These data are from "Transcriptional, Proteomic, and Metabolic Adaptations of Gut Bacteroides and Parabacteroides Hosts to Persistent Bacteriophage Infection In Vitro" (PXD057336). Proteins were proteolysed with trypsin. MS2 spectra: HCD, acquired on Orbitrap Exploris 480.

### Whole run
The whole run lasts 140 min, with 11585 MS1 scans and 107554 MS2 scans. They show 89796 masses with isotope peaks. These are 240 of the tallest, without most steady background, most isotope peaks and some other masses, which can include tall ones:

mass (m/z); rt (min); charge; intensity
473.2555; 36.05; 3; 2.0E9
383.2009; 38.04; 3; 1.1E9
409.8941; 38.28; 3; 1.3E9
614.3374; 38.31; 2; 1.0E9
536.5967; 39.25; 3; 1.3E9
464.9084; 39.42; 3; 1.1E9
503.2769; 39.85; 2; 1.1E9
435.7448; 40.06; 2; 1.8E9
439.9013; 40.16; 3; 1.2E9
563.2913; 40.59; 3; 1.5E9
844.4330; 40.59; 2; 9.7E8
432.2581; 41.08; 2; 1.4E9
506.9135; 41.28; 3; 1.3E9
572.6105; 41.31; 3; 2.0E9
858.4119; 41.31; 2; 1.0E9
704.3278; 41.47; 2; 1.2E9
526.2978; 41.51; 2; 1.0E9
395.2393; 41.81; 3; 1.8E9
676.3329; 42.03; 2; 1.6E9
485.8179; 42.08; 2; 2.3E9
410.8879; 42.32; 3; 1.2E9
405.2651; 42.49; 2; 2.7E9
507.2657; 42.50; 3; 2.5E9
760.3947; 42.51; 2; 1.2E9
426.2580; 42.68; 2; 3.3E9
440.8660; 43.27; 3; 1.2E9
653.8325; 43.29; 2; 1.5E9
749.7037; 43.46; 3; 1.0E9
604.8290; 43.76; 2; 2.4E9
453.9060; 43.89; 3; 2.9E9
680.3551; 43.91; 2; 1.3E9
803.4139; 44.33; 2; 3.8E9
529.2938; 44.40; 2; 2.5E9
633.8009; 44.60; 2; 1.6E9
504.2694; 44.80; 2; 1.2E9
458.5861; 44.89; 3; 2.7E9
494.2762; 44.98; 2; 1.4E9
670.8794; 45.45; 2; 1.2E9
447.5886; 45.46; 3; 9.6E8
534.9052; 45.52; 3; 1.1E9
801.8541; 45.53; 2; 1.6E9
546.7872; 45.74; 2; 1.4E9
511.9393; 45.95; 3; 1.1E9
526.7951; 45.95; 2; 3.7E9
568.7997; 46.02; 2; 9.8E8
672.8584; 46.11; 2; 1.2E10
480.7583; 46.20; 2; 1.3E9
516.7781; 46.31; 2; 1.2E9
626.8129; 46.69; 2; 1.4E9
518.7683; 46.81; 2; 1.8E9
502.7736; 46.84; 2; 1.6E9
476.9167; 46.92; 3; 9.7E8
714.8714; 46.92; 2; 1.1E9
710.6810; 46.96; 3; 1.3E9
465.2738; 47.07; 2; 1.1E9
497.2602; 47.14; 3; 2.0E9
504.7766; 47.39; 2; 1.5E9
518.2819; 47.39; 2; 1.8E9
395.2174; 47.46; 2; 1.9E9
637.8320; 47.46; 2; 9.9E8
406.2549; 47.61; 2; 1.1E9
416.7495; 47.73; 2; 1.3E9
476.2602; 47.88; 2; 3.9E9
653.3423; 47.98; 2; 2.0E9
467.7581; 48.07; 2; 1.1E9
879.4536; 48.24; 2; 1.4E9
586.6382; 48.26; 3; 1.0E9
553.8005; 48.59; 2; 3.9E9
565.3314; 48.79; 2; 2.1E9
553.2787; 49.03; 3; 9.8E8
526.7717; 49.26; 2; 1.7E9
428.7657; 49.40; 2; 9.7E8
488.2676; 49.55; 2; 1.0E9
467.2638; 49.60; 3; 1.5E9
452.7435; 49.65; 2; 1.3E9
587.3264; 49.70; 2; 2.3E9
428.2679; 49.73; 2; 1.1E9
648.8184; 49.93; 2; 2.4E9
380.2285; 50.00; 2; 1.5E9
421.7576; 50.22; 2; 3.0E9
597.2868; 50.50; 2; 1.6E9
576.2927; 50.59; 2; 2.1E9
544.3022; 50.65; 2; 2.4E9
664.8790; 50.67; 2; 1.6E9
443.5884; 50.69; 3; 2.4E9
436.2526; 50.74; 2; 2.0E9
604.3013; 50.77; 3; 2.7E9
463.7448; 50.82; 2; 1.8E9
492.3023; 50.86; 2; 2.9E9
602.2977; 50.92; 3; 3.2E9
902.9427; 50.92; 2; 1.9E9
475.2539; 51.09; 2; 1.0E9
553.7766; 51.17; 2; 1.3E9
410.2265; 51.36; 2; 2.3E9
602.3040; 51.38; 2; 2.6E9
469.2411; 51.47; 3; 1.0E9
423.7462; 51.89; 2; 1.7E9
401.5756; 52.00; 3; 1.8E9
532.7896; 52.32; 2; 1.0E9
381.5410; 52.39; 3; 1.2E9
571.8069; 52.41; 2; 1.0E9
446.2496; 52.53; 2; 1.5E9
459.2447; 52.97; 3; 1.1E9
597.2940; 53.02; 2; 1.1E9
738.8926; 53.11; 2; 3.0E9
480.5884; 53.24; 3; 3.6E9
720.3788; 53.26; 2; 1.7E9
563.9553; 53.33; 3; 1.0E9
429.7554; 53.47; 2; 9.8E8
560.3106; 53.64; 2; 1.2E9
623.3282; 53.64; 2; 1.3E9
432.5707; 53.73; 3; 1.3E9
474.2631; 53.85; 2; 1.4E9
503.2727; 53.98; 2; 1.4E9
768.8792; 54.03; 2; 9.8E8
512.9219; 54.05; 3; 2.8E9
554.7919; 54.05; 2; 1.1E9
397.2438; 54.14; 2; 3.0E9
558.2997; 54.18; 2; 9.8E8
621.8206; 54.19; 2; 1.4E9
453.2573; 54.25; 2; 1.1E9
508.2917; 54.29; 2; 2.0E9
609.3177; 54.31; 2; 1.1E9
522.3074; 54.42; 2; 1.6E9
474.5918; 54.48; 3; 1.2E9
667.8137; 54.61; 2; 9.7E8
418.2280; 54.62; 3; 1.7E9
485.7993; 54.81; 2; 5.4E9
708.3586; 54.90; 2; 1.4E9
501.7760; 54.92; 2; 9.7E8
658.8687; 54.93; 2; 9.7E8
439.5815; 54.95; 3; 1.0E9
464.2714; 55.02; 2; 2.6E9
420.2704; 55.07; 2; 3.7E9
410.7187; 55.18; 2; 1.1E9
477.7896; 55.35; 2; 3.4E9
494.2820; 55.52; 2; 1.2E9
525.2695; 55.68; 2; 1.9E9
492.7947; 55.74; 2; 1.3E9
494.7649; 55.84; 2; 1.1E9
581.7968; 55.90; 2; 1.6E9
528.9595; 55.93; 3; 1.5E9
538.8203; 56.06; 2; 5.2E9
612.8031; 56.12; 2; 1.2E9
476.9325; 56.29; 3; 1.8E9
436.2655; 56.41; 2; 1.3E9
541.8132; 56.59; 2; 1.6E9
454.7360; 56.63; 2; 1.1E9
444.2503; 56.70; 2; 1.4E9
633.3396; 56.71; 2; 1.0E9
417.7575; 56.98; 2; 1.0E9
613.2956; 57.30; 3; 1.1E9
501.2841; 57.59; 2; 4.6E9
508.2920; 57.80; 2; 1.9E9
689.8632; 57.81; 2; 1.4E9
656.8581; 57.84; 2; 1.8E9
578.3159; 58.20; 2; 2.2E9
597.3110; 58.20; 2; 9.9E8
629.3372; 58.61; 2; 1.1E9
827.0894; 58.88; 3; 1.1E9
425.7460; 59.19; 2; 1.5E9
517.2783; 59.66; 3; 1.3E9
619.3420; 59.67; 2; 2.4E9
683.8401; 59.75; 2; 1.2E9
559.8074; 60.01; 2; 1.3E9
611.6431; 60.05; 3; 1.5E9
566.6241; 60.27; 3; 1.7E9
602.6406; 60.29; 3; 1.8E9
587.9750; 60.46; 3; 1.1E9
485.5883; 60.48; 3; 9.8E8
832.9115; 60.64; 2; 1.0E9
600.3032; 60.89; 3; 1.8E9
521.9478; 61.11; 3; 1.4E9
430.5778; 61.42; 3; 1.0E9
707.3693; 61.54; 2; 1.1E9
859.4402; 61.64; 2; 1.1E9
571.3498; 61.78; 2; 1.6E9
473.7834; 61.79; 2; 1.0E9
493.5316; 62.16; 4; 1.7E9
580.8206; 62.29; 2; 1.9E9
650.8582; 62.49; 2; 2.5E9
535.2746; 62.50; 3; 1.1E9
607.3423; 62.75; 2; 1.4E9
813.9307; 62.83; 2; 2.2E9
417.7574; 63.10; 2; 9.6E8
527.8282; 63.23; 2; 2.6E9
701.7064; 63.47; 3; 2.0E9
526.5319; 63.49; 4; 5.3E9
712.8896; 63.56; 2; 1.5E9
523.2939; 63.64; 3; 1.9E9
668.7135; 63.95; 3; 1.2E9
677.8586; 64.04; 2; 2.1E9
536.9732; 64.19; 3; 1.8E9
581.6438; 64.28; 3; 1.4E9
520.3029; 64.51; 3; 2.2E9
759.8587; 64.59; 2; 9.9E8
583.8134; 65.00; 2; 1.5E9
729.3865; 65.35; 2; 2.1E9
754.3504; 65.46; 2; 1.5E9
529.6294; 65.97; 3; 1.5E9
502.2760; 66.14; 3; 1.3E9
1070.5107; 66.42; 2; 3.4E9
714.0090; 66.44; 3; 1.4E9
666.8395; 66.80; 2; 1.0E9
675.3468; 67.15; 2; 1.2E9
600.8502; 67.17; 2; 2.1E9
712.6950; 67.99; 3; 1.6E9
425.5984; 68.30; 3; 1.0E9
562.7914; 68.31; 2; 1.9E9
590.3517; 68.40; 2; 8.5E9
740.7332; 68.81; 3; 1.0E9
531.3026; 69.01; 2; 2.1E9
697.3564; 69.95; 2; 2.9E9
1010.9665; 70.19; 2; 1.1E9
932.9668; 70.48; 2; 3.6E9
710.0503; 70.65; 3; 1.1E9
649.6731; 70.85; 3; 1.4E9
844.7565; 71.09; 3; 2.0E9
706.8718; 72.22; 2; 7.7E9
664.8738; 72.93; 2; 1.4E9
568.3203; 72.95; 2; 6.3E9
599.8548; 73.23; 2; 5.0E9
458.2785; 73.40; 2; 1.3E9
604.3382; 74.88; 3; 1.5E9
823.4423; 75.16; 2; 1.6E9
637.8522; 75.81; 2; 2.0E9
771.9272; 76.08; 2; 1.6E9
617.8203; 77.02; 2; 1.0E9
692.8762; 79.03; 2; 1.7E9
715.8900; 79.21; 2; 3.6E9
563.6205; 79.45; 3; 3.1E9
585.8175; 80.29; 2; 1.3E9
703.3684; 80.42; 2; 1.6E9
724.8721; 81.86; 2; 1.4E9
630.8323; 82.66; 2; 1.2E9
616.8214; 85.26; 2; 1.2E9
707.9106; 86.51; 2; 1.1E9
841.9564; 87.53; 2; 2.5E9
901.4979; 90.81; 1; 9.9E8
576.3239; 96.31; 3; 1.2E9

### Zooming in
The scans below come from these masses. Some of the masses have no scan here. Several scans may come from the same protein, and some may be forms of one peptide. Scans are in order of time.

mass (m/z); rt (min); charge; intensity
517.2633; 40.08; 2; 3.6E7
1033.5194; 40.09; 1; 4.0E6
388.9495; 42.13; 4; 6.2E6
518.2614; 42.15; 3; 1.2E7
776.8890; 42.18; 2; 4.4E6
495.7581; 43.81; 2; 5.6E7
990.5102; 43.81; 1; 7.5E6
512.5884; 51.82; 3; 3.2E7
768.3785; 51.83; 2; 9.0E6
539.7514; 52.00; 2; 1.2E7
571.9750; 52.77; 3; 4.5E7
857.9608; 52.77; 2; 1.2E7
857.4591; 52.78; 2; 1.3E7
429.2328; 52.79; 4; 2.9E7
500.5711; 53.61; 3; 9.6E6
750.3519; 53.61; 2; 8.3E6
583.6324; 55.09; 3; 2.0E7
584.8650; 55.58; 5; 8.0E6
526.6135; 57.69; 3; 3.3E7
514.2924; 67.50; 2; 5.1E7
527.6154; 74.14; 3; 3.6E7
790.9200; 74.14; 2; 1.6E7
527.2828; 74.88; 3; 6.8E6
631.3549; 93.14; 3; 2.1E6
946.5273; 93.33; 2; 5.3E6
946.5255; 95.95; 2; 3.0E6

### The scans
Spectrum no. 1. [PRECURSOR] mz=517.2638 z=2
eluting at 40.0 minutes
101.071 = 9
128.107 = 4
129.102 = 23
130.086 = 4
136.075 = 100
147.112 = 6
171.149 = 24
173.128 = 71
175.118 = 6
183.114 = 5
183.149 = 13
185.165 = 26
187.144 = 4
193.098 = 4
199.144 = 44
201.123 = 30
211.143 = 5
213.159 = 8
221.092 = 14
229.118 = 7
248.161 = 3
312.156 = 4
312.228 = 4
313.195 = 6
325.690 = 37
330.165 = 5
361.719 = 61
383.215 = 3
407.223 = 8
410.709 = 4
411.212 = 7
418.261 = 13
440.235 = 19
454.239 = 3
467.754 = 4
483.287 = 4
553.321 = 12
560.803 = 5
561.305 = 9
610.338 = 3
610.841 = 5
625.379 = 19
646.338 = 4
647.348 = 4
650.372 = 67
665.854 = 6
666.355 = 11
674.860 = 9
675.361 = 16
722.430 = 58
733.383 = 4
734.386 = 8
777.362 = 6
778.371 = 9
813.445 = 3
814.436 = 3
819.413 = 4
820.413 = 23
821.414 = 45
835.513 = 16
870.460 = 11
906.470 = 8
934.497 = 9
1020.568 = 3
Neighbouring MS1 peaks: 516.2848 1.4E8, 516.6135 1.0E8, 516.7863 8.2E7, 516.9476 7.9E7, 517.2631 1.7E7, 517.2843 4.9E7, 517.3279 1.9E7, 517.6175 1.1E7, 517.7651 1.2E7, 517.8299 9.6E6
Fragment annotation:
y1	175.118
y3	383.215
y4	440.235
y5	553.321
y6	650.372
y6++	325.690
y7	813.445
y7++	407.223
y8	870.460
b2	221.092
a2	193.098
Imm-Y	136.075
Interpretation: YGYPIGHAR
Reliability: 0.99
Probably mixed in: VVLPPQKPR (2+, m/z 517.33): b2 199.144, b3 312.228, y5 625.379, y6 722.430, y7 835.513

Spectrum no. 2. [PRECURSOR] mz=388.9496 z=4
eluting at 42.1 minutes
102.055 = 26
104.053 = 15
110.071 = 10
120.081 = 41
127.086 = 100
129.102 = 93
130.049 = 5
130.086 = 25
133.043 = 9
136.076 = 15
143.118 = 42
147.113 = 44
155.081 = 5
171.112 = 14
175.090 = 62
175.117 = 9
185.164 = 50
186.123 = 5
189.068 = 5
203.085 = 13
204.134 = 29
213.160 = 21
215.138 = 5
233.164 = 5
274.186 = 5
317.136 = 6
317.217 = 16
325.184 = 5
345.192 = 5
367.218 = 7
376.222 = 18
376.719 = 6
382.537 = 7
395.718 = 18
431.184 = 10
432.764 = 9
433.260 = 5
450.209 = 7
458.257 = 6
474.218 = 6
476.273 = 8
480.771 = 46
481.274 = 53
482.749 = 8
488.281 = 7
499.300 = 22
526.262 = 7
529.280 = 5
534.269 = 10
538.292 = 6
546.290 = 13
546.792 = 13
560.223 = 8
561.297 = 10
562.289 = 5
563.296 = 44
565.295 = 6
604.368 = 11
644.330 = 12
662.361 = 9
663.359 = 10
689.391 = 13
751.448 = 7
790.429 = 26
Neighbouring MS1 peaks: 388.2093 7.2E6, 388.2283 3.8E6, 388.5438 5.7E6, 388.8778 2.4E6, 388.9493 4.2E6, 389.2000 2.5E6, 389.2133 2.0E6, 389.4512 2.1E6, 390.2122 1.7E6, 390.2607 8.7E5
Fragment annotation:
y1	147.113
y4	476.273
y5	604.368
y6++	376.222
y7++	432.764
b2	317.136
b3	431.184
b4	560.223
y1-H2O	129.102
y1-NH3	130.086
y4-H2O	458.257
y6-H2O++	367.218
y8-H2O++	488.281
a1	133.043
Imm-E	102.055
Imm-F	120.081
Interpretation: C(+57.02)RNEELFKETVK
Reliability: 0.99

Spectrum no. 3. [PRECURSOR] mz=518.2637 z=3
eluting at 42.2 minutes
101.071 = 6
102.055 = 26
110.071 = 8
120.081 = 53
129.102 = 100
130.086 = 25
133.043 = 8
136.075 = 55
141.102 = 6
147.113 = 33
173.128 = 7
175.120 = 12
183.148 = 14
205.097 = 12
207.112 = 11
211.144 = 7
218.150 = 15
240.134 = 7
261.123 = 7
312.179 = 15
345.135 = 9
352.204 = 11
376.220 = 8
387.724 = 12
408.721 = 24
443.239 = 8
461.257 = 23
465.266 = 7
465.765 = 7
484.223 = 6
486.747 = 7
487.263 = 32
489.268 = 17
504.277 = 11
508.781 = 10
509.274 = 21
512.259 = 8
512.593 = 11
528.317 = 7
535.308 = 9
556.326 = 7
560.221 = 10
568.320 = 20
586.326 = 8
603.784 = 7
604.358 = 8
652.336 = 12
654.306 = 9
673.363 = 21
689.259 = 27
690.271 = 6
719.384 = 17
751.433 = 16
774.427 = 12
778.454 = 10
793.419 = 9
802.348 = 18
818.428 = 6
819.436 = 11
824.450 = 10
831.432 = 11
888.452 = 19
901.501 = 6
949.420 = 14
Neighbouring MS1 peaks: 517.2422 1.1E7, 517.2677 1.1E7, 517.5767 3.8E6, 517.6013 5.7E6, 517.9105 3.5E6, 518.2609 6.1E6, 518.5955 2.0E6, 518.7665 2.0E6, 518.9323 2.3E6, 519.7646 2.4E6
The same neutral mass as scan 2, at another charge and at about the same time. Recurring here: that scan's b4, y1, y5 and y6++.
Fragment annotation:
y1	147.113
y5	604.358
y6	751.433
y6++	376.220
b4	560.221
b5	689.259
b5++	345.135
b6	802.348
b7	949.420
b9++	603.784
b10++	654.306
y1-H2O	129.102
y1-NH3	130.086
a1	133.043
p-H2O+++	512.259
p-NH3+++	512.593
Imm-E	102.055
Imm-F	120.081
Interpretation: C(+57.02)RNEELFKETVK
Reliability: 0.99
Probably mixed in: FGGTSVGSAPR (2+, m/z 518.26): y1 175.120, b2 205.097, y5 487.263, y6 586.326, y7 673.363, y9 831.432, y10 888.452

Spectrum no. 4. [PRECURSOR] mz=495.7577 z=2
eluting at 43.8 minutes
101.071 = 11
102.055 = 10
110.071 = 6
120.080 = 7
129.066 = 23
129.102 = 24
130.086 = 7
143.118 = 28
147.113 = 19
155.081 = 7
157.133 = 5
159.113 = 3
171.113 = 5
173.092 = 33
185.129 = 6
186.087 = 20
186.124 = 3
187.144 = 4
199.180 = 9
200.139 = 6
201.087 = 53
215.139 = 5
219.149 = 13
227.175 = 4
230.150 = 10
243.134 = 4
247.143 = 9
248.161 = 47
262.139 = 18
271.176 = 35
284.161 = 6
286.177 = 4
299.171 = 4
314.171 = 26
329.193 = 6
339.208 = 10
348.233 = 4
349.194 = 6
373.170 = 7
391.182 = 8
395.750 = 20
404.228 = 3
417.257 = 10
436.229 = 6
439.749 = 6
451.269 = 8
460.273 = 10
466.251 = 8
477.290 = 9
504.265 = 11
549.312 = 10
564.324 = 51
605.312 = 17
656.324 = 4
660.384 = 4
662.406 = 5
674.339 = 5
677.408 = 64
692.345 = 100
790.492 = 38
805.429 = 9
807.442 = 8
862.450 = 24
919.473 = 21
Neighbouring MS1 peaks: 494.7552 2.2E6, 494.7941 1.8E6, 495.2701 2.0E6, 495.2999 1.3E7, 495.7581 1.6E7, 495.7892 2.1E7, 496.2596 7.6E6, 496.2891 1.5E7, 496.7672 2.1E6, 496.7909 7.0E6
Fragment annotation:
y1	147.113
y2	262.139
y3	391.182
y4	504.265
y5	605.312
y6	692.345
y7	805.429
y8	862.450
y9	919.473
b2	129.066
b3	186.087
b4	299.171
y1-H2O	129.102
y1-NH3	130.086
y3-H2O	373.170
y6-H2O	674.339
a2	101.071
a4	271.176
Imm-E	102.055
Interpretation: AGGISTLEDK
Reliability: 0.99
Probably mixed in: LAELVHPGR (2+, m/z 496.29): b2 185.129, b3 314.171, y3 329.193, y4 466.251, y7 807.442

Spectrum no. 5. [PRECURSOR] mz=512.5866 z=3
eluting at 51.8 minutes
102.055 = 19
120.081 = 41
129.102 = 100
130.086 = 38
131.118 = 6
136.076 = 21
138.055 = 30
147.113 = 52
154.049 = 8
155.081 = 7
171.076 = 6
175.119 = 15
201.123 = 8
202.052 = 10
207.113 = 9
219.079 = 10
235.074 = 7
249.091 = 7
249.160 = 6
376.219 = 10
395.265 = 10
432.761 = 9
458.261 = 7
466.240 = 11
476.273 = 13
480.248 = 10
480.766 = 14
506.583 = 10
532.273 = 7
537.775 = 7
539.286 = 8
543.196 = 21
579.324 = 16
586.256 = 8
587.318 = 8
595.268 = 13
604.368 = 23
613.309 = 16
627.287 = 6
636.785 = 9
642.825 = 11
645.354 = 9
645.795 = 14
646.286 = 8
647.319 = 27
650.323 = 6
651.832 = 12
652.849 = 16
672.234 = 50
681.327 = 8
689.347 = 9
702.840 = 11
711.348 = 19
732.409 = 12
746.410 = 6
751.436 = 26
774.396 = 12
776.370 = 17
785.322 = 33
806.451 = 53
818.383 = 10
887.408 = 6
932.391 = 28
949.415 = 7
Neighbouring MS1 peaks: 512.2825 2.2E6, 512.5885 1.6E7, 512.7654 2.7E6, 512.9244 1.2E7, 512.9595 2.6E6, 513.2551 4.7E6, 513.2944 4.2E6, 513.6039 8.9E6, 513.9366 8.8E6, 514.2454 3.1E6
Relative to scan 3, this peptide measures about 17.03 Da lighter. Recurring here: that scan's y1, y5, y6 and y6++. Shifted by that mass, divided by the ion's charge: that scan's b4 to 543.196, b5 to 672.234, b6 to 785.322, b7 to 932.391, b9++ to 595.268.
Fragment annotation:
y1	147.113
y4	476.273
y5	604.368
y6	751.436
y6++	376.219
y7++	432.761
b4	543.196
b5	672.234
b6	785.322
b7	932.391
b9++	595.268
b10++	645.795
y1-H2O	129.102
y1-NH3	130.086
y4-H2O	458.261
b9-H2O++	586.256
b10-H2O++	636.785
p-H2O+++	506.583
Imm-E	102.055
Imm-F	120.081
Interpretation: C(+39.99)RNEELFKETVK
Reliability: 0.70
Next best: another sequence or form (confidence 0.30)

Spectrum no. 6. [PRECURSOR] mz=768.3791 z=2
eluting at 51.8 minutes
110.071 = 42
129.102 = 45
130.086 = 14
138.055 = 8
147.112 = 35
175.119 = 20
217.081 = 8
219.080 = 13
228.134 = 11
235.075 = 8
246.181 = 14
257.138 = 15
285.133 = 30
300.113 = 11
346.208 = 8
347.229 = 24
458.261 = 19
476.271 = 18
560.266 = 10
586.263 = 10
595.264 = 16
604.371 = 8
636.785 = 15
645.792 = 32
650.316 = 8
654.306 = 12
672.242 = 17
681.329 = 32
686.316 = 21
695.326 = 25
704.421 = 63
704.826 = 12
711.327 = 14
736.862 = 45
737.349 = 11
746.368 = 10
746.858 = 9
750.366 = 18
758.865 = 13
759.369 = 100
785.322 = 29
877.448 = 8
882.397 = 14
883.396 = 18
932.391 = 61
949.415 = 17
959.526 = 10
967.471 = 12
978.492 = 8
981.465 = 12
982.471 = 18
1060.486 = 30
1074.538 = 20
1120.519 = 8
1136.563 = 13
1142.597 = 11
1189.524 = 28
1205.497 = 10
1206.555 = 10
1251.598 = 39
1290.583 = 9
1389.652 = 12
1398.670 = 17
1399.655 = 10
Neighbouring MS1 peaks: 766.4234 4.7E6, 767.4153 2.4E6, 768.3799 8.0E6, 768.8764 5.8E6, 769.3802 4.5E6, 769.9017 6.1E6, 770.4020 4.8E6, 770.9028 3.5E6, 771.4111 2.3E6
Against scan 3, this peptide measures about 17.03 Da lighter. The peaks in common include scan 3's y1 and y5. Shifted by that mass, divided by the ion's charge: scan 3's b5 to 672.242, b6 to 785.322, b7 to 932.391, b9++ to 595.264, b10++ to 645.792.
Fragment annotation:
y1	147.112
y2	246.181
y3	347.229
y4	476.271
y5	604.371
b2	300.113
b5	672.242
b6	785.322
b7	932.391
b8	1060.486
b9	1189.524
b9++	595.264
b10	1290.583
b10++	645.792
b11	1389.652
b11++	695.326
y1-H2O	129.102
y1-NH3	130.086
y4-H2O	458.261
b9-H2O++	586.263
b10-H2O++	636.785
b11-H2O++	686.316
p-H2O++	759.369
Interpretation: C(+39.99)RNEELFKETVK
Reliability: 0.75
Next best: another sequence or form (confidence 0.25)

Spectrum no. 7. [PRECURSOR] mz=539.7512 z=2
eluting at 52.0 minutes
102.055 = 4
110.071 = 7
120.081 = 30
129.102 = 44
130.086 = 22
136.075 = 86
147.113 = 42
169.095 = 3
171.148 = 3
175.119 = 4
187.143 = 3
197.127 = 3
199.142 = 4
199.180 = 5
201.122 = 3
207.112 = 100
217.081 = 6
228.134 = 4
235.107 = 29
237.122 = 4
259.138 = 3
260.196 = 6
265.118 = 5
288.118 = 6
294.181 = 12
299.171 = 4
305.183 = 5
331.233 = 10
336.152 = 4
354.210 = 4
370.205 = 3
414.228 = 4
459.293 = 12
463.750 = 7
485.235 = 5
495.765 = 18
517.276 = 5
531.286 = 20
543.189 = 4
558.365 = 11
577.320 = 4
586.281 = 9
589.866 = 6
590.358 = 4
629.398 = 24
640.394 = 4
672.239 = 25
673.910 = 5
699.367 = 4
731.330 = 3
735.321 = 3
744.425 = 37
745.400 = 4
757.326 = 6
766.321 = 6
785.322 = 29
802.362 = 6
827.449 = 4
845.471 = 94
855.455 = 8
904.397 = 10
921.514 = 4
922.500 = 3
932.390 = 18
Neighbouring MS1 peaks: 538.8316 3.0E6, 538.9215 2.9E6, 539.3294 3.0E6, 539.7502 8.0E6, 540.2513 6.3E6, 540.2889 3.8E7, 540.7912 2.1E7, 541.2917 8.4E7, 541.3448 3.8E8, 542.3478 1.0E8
Fragment annotation:
y1	147.113
y2	294.181
b5	672.239
b6	785.322
b7	932.390
y1-H2O	129.102
y1-NH3	130.086
a6	757.326
a7	904.397
Imm-E	102.055
Imm-F	120.081
Interpretation: C(+39.99)RNEELFK
Reliability: 0.55
Next best: another sequence or form (confidence 0.45)

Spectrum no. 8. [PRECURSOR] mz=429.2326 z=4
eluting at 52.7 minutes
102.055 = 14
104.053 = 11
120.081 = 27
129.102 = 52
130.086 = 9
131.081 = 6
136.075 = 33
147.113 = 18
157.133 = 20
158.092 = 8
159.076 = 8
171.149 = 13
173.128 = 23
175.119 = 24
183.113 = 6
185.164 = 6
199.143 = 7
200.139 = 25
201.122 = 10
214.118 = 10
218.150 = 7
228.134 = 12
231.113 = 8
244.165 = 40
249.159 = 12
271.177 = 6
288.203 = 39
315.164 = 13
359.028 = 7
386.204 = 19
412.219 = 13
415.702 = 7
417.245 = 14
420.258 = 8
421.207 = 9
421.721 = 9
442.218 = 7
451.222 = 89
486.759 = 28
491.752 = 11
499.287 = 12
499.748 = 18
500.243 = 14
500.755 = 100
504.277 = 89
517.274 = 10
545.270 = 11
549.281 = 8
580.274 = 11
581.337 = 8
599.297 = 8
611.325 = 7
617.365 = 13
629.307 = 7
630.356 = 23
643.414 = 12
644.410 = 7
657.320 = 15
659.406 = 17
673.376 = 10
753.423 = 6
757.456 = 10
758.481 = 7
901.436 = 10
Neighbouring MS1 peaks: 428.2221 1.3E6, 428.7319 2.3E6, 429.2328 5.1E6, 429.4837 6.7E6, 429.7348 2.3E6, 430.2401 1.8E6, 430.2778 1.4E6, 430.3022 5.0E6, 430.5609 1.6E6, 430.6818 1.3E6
Fragment annotation:
y1	175.119
y2	288.203
y3	417.245
y4	504.277
y5	617.365
b2	159.076
b8	901.436
b8++	451.222
b9++	500.755
b10++	549.281
y1-NH3	158.092
y2-NH3	271.177
b8-H2O++	442.218
b9-H2O++	491.752
a2	131.081
DERV internal	500.243
Imm-E	102.055
Interpretation: ASKDERVDVPLSELR
Reliability: 0.99

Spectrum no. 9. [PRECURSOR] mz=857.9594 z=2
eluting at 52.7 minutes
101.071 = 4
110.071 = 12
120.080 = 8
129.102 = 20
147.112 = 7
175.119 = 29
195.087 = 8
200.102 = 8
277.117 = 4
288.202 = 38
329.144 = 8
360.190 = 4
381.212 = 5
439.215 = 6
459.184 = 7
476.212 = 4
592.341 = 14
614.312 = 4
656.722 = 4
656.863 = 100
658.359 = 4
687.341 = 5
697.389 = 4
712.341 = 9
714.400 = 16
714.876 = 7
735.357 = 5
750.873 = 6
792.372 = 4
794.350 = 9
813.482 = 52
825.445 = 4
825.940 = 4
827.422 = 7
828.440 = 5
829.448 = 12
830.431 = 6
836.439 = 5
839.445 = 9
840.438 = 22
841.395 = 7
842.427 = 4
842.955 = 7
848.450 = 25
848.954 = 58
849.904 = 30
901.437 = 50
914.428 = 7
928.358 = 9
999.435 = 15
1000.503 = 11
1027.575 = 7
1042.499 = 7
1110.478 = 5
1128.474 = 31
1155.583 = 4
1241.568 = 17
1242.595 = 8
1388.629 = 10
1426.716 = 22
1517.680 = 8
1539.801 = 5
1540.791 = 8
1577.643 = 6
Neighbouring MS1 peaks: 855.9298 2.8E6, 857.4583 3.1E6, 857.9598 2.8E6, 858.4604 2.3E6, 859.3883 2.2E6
Fragment annotation:
y1	175.119
y2	288.202
y7	813.482
y9	1027.575
y10++	592.341
y11++	656.863
b6	687.341
b8	901.437
b9	1000.503
b13	1426.716
b14	1539.801
y6-NH3	697.389
p-H2O++	848.450
p-NH3++	848.954
b14 M+1	1540.791
Interpretation: ASKDERVDVPLSELR isolated at M+1
Reliability: 0.99

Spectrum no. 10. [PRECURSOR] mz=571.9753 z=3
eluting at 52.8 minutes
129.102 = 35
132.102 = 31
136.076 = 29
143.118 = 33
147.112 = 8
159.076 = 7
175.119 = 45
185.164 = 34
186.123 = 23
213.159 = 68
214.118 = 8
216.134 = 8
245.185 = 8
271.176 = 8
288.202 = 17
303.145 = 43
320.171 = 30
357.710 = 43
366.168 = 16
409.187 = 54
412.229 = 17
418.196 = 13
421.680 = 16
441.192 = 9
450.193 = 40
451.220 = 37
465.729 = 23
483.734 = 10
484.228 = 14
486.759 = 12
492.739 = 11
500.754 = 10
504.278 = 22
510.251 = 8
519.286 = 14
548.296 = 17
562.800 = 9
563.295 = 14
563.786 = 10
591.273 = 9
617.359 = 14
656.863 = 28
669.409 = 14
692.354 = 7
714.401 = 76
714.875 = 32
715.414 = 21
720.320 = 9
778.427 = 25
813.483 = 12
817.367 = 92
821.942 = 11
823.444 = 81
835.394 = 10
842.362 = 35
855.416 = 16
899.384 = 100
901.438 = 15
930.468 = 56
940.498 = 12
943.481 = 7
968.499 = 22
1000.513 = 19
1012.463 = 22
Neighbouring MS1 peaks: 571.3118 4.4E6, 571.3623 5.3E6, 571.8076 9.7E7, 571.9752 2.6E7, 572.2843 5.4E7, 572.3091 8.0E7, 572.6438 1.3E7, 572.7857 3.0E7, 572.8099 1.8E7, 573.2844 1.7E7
The same neutral mass as scan 8, at another charge and at about the same time. Recurring here: scan 8's b2, b8, b8++, b9++, y1, y2, y4 and y5.
Fragment annotation:
y1	175.119
y2	288.202
y4	504.278
y5	617.359
y6	714.401
y6++	357.710
y7	813.483
y11++	656.863
y13++	778.427
y13+++	519.286
y14++	821.942
y14+++	548.296
b2	159.076
b8	901.438
b8++	451.220
b9	1000.513
b9++	500.754
y2-NH3	271.176
Interpretation: ASKDERVDVPLSELR
Reliability: 0.99
Probably mixed in: YRPQFYLR (2+, m/z 571.81): b2 320.171, b5 692.354, y6 823.444, b6 855.416, b7 968.499

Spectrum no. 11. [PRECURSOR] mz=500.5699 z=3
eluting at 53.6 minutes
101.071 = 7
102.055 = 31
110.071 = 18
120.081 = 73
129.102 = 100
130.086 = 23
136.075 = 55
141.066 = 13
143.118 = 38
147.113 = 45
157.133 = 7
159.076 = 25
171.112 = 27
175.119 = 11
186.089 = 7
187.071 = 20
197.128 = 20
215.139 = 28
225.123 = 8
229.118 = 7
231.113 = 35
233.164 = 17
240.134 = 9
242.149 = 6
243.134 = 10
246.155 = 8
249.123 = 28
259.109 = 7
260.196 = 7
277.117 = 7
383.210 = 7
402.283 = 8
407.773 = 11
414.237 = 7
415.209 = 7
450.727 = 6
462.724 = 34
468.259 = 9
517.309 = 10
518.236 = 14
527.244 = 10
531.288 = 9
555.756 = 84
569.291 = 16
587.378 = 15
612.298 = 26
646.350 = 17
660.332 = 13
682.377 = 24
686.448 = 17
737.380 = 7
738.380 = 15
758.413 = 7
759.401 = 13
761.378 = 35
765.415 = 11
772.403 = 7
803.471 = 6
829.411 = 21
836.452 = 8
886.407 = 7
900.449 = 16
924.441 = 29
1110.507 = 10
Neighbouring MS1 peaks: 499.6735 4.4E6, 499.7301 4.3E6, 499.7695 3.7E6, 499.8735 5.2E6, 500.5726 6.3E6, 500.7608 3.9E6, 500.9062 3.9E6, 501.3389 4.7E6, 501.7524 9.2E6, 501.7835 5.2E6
Fragment annotation:
y1	147.113
y3	402.283
y4	517.309
y5	646.350
y6	761.378
y7	924.441
y7++	462.724
y8++	527.244
y9	1110.507
y9++	555.756
y10++	612.298
b2	277.117
y1-H2O	129.102
y1-NH3	130.086
y8-H2O++	518.236
b2-H2O	259.109
a1	102.055
a2	249.123
GE-CO internal	159.076
GE internal	187.071
Imm-F	120.081
Imm-Y	136.075
Interpretation: EFLGEYDEDRVK
Reliability: 0.99
Probably mixed in: VAM(+15.99)LSFSTK (2+, m/z 500.26): b2 171.112, y5 569.291, y6 682.377, y7 829.411, y8 900.449

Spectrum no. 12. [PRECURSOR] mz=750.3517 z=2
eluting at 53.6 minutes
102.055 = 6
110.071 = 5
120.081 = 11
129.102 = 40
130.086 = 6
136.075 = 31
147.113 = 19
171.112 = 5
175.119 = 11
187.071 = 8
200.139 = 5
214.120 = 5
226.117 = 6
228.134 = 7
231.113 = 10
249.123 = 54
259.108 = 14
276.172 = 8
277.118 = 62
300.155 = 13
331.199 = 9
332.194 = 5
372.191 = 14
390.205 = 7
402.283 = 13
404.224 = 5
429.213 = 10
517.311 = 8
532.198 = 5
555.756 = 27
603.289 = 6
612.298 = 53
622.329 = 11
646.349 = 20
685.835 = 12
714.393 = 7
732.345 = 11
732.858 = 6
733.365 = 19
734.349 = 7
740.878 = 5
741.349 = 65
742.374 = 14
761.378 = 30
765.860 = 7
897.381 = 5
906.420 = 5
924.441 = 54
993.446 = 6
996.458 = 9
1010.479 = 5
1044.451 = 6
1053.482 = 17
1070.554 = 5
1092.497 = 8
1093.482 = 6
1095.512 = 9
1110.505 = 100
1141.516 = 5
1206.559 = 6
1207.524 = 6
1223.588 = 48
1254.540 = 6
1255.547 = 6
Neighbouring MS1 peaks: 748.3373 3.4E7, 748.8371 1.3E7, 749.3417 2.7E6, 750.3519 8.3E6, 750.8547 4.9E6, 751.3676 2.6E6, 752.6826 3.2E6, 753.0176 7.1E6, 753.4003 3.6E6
The same neutral mass as scan 11, in a different charge state and at about the same time. Recurring here: that scan's y3, y4, y5, y6, y7, y9, y9++ and y10++.
Fragment annotation:
y1	147.113
y3	402.283
y4	517.311
y5	646.349
y6	761.378
y7	924.441
y8	1053.482
y9	1110.505
y9++	555.756
y10	1223.588
y10++	612.298
y11++	685.835
b2	277.118
b3	390.205
y1-H2O	129.102
y1-NH3	130.086
y9-H2O	1092.497
y9-NH3	1093.482
y10-NH3	1206.559
y10-H2O++	603.289
b2-H2O	259.108
b3-H2O	372.191
b4-H2O	429.213
a1	102.055
a2	249.123
p-H2O++	741.349
LG internal	171.112
GE internal	187.071
LGE internal	300.155
Imm-F	120.081
Imm-Y	136.075
Interpretation: EFLGEYDEDRVK
Reliability: 0.99

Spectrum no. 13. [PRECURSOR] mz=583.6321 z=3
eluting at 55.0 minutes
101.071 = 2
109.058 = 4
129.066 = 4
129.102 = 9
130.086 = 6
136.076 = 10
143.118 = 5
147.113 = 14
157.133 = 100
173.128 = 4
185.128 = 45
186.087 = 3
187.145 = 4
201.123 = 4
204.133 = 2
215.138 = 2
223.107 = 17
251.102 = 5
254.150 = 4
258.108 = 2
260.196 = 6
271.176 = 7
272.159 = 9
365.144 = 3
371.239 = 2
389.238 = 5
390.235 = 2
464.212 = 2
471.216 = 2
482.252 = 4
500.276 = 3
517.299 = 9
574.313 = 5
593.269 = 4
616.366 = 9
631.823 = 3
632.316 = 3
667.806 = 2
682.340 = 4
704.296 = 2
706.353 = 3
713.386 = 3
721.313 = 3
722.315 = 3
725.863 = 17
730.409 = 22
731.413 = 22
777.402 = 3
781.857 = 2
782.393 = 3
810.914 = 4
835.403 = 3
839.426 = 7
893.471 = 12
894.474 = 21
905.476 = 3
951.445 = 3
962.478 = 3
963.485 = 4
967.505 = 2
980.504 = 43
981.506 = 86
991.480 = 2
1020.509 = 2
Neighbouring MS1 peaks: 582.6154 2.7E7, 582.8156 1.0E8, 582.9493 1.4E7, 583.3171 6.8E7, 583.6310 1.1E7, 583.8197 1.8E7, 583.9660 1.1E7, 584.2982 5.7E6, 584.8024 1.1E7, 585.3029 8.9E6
Against scan 4, the neutral mass is about 758.37 Da heavier. The peaks in common include scan 4's b2, b3 and y1. Moved by the same mass: that scan's y2 to 1020.509 (y9 here).
Fragment annotation:
y1	147.113
y5	593.269
y6	706.353
y8	905.476
y9	1020.509
y11++	631.823
y12++	682.340
y13++	725.863
y15++	810.914
y16++	839.426
b2	129.066
b3	186.087
y1-H2O	129.102
y1-NH3	130.086
a2	101.071
Interpretation: AGGISTLEDKALGC(+57.02)TQK
Reliability: 0.90
Probably mixed in: ALSYNVQEIK (2+, m/z 582.82): b2 185.128, y2 260.196, b3 272.159, y3 389.238, y4 517.299, y5 616.366, y6 730.409, y7 893.471, y8 980.504

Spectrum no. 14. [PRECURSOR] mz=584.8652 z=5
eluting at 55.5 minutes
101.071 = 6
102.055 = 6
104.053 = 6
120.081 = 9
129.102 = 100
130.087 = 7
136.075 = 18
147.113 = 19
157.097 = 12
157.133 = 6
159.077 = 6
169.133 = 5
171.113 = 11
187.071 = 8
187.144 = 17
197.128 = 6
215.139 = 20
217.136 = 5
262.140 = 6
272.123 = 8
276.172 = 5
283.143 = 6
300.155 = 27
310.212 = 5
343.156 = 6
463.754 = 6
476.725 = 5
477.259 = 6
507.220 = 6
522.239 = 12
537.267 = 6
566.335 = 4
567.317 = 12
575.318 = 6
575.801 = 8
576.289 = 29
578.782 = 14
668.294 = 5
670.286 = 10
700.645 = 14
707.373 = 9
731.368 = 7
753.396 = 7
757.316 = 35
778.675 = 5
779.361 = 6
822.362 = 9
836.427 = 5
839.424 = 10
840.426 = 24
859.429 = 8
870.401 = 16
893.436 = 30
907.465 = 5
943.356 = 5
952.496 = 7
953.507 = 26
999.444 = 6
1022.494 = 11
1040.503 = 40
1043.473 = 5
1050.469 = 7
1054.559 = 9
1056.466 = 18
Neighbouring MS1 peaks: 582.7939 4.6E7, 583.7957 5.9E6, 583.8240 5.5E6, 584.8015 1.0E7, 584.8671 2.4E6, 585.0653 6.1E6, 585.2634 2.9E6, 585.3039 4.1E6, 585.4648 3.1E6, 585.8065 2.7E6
Fragment annotation:
y1	147.113
y9	1043.473
y9++	522.239
y10++	578.782
y17+++	668.294
y18++	1050.469
y18+++	700.645
y20+++	778.675
y21+++	822.362
b2	157.097
b3	272.123
b4	343.156
y1-NH3	130.087
a2	129.102
DAI internal	300.155
Imm-Q	101.071
Imm-E	102.055
Imm-M	104.053
Imm-Y	136.075
Interpretation: GVDAIMAYPHNYGC(+57.02)SQLGDDHENTKK
Reliability: 0.90
Probably mixed in: KFGEGIFGADK (2+, m/z 584.80): y2 262.140, b2 276.172, y5 537.267, y7 707.373, b8 836.427, y9 893.436, b9 907.465, b10 1022.494, y10 1040.503

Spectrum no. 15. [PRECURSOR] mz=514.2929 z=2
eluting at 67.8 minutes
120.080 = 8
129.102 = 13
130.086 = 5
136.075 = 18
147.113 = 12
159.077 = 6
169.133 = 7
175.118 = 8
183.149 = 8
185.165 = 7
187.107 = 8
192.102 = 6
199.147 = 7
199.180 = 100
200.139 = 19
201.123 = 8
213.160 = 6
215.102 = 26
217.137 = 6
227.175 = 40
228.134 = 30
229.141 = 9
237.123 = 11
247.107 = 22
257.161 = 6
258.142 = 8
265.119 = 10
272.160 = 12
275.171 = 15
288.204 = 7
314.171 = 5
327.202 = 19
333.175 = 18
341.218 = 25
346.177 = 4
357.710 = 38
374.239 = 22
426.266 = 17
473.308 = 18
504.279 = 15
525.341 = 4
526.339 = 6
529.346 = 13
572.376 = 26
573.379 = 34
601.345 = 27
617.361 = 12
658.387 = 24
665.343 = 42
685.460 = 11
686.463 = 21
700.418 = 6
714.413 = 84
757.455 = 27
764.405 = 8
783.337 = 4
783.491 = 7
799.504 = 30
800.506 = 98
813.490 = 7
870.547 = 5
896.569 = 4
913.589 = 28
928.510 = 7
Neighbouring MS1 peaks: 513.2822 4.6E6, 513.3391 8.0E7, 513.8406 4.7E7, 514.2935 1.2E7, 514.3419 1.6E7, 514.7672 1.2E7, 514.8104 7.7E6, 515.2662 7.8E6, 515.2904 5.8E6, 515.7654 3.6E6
Against scan 8, the neutral mass is about 686.33 Da lighter. Recurring here: that scan's y1, y2, y4 and y5. Moved by the same mass: that scan's b8 to 215.102 (b2 here).
Fragment annotation:
y1	175.118
y2	288.204
y4	504.279
y5	617.361
y6	714.413
y6++	357.710
y7	813.490
y8	928.510
b2	215.102
b3	314.171
a2	187.107
Interpretation: VDVPLSELR
Reliability: 0.99
Probably mixed in: ILNIVVVQK (2+, m/z 513.34): y1 147.113, b2 227.175, y2 275.171, b3 341.218, y3 374.239, y4 473.308, y5 572.376, y6 685.460, y7 799.504

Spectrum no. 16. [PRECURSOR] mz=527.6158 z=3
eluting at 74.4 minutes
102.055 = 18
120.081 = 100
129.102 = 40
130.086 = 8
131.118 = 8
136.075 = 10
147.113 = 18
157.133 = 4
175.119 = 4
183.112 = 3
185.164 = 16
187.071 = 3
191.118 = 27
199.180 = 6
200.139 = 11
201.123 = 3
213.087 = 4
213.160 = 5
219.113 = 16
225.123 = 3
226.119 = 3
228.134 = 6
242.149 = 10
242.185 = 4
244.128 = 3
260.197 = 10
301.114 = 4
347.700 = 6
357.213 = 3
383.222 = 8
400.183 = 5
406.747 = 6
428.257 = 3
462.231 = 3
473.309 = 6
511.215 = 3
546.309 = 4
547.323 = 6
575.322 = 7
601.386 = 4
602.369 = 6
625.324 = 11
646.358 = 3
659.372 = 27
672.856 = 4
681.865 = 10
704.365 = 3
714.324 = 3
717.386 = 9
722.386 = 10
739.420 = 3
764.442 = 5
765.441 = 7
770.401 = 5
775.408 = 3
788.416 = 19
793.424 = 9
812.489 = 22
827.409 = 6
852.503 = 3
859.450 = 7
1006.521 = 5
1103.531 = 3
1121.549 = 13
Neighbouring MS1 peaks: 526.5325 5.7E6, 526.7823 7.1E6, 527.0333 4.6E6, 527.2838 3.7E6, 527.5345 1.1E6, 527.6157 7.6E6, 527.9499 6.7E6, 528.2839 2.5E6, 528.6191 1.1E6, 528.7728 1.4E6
Fragment annotation:
y1	147.113
y2	260.197
y4	473.309
y6	659.372
y7	788.416
y8	859.450
y9	1006.521
y10	1121.549
y11++	625.324
y12++	681.865
y13++	717.386
b2	219.113
b5	575.322
b6	722.386
b7	793.424
y1-H2O	129.102
y1-NH3	130.086
y2-H2O	242.185
y7-H2O	770.401
y10-H2O	1103.531
y12-H2O++	672.856
b7-H2O	775.408
a2	191.118
a5	547.323
VI-CO internal	185.164
EG internal	187.071
VI internal	213.160
KD internal	244.128
GEN internal	301.114
LKD internal	357.213
GENV internal	400.183
KDFA internal	462.231
Imm-E	102.055
Imm-F	120.081
Interpretation: FALKDFAEGENVIK
Reliability: 0.99

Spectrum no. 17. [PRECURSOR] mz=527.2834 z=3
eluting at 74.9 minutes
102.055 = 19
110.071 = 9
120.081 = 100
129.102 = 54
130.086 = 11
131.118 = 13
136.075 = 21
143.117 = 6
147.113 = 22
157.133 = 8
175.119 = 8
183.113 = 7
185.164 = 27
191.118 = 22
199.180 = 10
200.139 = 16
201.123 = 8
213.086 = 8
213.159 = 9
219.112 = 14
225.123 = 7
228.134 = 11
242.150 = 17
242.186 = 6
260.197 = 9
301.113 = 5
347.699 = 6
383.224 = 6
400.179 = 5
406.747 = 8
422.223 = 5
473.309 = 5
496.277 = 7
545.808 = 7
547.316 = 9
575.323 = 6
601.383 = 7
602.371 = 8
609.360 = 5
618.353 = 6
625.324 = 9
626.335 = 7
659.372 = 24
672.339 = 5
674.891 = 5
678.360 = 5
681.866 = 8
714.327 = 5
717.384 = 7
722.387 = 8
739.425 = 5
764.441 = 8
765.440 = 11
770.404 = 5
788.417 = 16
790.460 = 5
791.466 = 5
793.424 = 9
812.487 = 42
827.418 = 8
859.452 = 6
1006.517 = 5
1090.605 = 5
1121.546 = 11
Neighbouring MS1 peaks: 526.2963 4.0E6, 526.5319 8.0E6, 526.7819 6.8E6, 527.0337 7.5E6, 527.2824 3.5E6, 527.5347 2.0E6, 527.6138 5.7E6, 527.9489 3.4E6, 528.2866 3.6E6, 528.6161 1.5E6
Fragment annotation:
y1	147.113
y2	260.197
y4	473.309
y6	659.372
y7	788.417
y8	859.452
y9	1006.517
b2	219.112
y1-H2O	129.102
y1-NH3	130.086
y2-H2O	242.186
y7-H2O	770.404
a2	191.118
GEN internal	301.113
GENV internal	400.179
Imm-E	102.055
Imm-F	120.081
Interpretation: FALKNFAEGENVIK
Reliability: 0.90

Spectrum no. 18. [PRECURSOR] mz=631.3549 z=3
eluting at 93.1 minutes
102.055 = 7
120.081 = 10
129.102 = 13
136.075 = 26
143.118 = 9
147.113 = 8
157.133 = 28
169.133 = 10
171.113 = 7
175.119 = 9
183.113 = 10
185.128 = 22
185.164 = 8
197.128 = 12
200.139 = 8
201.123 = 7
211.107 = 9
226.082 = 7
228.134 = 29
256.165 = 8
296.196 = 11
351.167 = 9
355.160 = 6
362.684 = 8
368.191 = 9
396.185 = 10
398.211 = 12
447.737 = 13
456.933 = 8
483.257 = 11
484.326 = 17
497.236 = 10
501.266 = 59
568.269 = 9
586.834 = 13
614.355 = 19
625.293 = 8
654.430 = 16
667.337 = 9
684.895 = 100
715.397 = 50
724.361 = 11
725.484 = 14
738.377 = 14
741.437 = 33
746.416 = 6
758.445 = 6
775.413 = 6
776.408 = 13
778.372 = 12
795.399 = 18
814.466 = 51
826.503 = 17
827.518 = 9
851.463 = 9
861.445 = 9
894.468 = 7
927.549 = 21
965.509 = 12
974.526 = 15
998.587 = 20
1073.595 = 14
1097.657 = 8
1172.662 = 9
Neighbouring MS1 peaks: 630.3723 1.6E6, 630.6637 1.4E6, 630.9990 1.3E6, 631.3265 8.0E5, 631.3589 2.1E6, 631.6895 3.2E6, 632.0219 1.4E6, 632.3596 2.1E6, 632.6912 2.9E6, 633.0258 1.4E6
Fragment annotation:
y1	147.113
y5	501.266
y6	614.355
y7	715.397
y8	814.466
y9	927.549
y10	998.587
y11	1097.657
b2	228.134
b6	625.293
b7	724.361
b8	795.399
b9	894.468
b10	965.509
y1-H2O	129.102
y5-H2O	483.257
b2-NH3	211.107
b8-NH3	778.372
a2	200.139
PAGE internal	355.160
PADNV internal	497.236
PADNVA internal	568.269
Imm-E	102.055
Interpretation: INPADNVAVAIVTLPAGEK
Reliability: 0.99

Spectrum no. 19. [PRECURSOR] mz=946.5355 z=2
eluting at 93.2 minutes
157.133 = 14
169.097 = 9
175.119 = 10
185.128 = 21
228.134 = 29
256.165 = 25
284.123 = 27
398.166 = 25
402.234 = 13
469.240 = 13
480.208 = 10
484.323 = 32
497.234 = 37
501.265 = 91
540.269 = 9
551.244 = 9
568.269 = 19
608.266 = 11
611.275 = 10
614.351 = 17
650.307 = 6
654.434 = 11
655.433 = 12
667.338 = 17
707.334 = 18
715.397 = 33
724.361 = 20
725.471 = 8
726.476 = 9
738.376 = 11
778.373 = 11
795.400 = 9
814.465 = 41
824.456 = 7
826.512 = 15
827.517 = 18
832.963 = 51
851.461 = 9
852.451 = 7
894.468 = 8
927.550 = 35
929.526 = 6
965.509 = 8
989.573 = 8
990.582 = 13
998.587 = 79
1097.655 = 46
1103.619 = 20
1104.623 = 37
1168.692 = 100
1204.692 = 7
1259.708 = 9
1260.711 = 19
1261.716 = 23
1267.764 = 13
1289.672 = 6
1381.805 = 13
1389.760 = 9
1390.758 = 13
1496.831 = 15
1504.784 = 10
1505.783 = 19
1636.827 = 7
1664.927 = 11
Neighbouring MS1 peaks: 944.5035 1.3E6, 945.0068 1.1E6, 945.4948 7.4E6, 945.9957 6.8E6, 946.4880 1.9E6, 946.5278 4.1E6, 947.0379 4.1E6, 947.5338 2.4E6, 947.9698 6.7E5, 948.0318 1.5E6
The same neutral mass as scan 18, at another charge and at about the same time. Shared peaks include that scan's b10, y5, y6, y7, y8, y9, y10 and y11.
Fragment annotation:
y5	501.265
y6	614.351
y7	715.397
y8	814.465
y9	927.550
y10	998.587
y11	1097.655
y12	1168.692
y13	1267.764
y14	1381.805
y15	1496.831
y17	1664.927
y17++	832.963
b2	228.134
b7	724.361
b8	795.400
b9	894.468
b10	965.509
y17-NH3++	824.456
b6-NH3	608.266
b7-NH3	707.334
b8-NH3	778.373
PA internal	169.097
PAD internal	284.123
NPAD internal	398.166
PADNV internal	497.234
PADNVA internal	568.269
Interpretation: INPADNVAVAIVTLPAGEK
Reliability: 0.90
Probably mixed in: ALAMDEGVNYTAGLPVIR (2+, m/z 945.49): y1 175.119, b2 185.128, b3 256.165, y4 484.323, y6 654.434, y7 725.471, y8 826.512, y9 989.573, y10 1103.619, y12 1259.708

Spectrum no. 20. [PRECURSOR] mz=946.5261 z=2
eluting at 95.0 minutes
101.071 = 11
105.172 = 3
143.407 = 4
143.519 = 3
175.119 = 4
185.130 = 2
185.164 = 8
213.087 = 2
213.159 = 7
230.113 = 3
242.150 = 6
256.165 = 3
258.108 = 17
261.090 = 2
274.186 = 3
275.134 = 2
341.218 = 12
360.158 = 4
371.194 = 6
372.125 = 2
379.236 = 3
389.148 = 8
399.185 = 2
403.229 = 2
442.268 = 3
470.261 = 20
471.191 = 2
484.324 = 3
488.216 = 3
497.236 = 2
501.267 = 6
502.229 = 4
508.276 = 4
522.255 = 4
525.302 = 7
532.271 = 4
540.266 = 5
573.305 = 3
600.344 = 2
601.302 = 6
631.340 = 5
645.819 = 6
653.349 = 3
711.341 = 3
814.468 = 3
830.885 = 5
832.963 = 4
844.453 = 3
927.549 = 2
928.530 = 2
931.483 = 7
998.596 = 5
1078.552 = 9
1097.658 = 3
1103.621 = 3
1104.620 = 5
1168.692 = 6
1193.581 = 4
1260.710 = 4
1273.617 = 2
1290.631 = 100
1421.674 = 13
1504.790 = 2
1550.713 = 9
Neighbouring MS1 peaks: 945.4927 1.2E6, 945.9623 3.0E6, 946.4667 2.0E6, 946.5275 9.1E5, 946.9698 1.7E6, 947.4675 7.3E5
The same neutral mass as scan 18, in a different charge state, but 2 min later. Shared peaks include that scan's y5, y8, y9, y10 and y11.
Fragment annotation:
y5	501.267
y8	814.468
y9	927.549
y10	998.596
y11	1097.658
y12	1168.692
y17++	832.963
b13-H2O	1260.710
Interpretation: INPADNVAVAIVTLPAGEK
Reliability: 0.90
Probably mixed in: VLQEMPDFSNVVEEVR (2+, m/z 945.97): y1 175.119, b2 213.159, y2 274.186, b3 341.218, y3 403.229, b4 470.261, y4 532.271, b5 601.302, y5 631.340, y7 844.453, y8 931.483, y9 1078.552, y10 1193.581, y11 1290.631, y12 1421.674, y13 1550.713

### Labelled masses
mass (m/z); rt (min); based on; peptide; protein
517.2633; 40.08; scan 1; YGYPIGHAR; Altronate dehydratase (A0A412Y2H8)
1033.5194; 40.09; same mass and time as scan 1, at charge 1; YGYPIGHAR; Altronate dehydratase (A0A412Y2H8)
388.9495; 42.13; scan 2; C(+57.02)RNEELFKETVK; Altronate dehydratase (A0A412Y2H8)
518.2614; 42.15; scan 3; C(+57.02)RNEELFKETVK; Altronate dehydratase (A0A412Y2H8)
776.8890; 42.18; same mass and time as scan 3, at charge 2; C(+57.02)RNEELFKETVK; Altronate dehydratase (A0A412Y2H8)
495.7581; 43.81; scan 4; AGGISTLEDK; Altronate dehydratase (A0A412Y2H8)
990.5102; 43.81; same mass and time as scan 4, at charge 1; AGGISTLEDK; Altronate dehydratase (A0A412Y2H8)
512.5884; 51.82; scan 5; C(+39.99)RNEELFKETVK (uncertain); Altronate dehydratase (A0A412Y2H8), if the peptide is right
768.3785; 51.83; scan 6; C(+39.99)RNEELFKETVK (uncertain); Altronate dehydratase (A0A412Y2H8), if the peptide is right
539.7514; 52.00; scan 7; C(+39.99)RNEELFK (uncertain); Altronate dehydratase (A0A412Y2H8), if the peptide is right
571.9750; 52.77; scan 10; ASKDERVDVPLSELR; Altronate dehydratase (A0A412Y2H8)
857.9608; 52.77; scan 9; ASKDERVDVPLSELR isolated at M+1; Altronate dehydratase (A0A412Y2H8)
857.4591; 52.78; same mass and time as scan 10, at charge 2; ASKDERVDVPLSELR; Altronate dehydratase (A0A412Y2H8)
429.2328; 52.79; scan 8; ASKDERVDVPLSELR; Altronate dehydratase (A0A412Y2H8)
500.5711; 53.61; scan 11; EFLGEYDEDRVK; Altronate dehydratase (A0A412Y2H8)
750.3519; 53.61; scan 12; EFLGEYDEDRVK; Altronate dehydratase (A0A412Y2H8)
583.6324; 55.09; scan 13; AGGISTLEDKALGC(+57.02)TQK; Altronate dehydratase (A0A412Y2H8)
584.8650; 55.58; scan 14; GVDAIMAYPHNYGC(+57.02)SQLGDDHENTKK; Altronate dehydratase (A0A412Y2H8)
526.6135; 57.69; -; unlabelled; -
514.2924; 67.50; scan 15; VDVPLSELR; Altronate dehydratase (A0A412Y2H8)
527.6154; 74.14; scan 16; FALKDFAEGENVIK; Altronate dehydratase (A0A412Y2H8)
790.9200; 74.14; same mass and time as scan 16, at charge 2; FALKDFAEGENVIK; Altronate dehydratase (A0A412Y2H8)
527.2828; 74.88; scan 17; FALKNFAEGENVIK; a variant or close relative of Altronate dehydratase (A0A412Y2H8)
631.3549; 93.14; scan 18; INPADNVAVAIVTLPAGEK; Altronate dehydratase (A0A412Y2H8)
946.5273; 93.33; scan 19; INPADNVAVAIVTLPAGEK; Altronate dehydratase (A0A412Y2H8)
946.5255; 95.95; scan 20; INPADNVAVAIVTLPAGEK; Altronate dehydratase (A0A412Y2H8)

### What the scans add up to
- Scans 1, 2, 3, 4, 8, 9, 10, 11, 12, 13, 14, 15, 16, 17, 18, 19 and 20: 11 peptides of Altronate dehydratase (DWW10_16200, A0A412Y2H8, Bacteroides intestinalis) or of its close relatives. Scans 5, 6 and 7 may belong here too.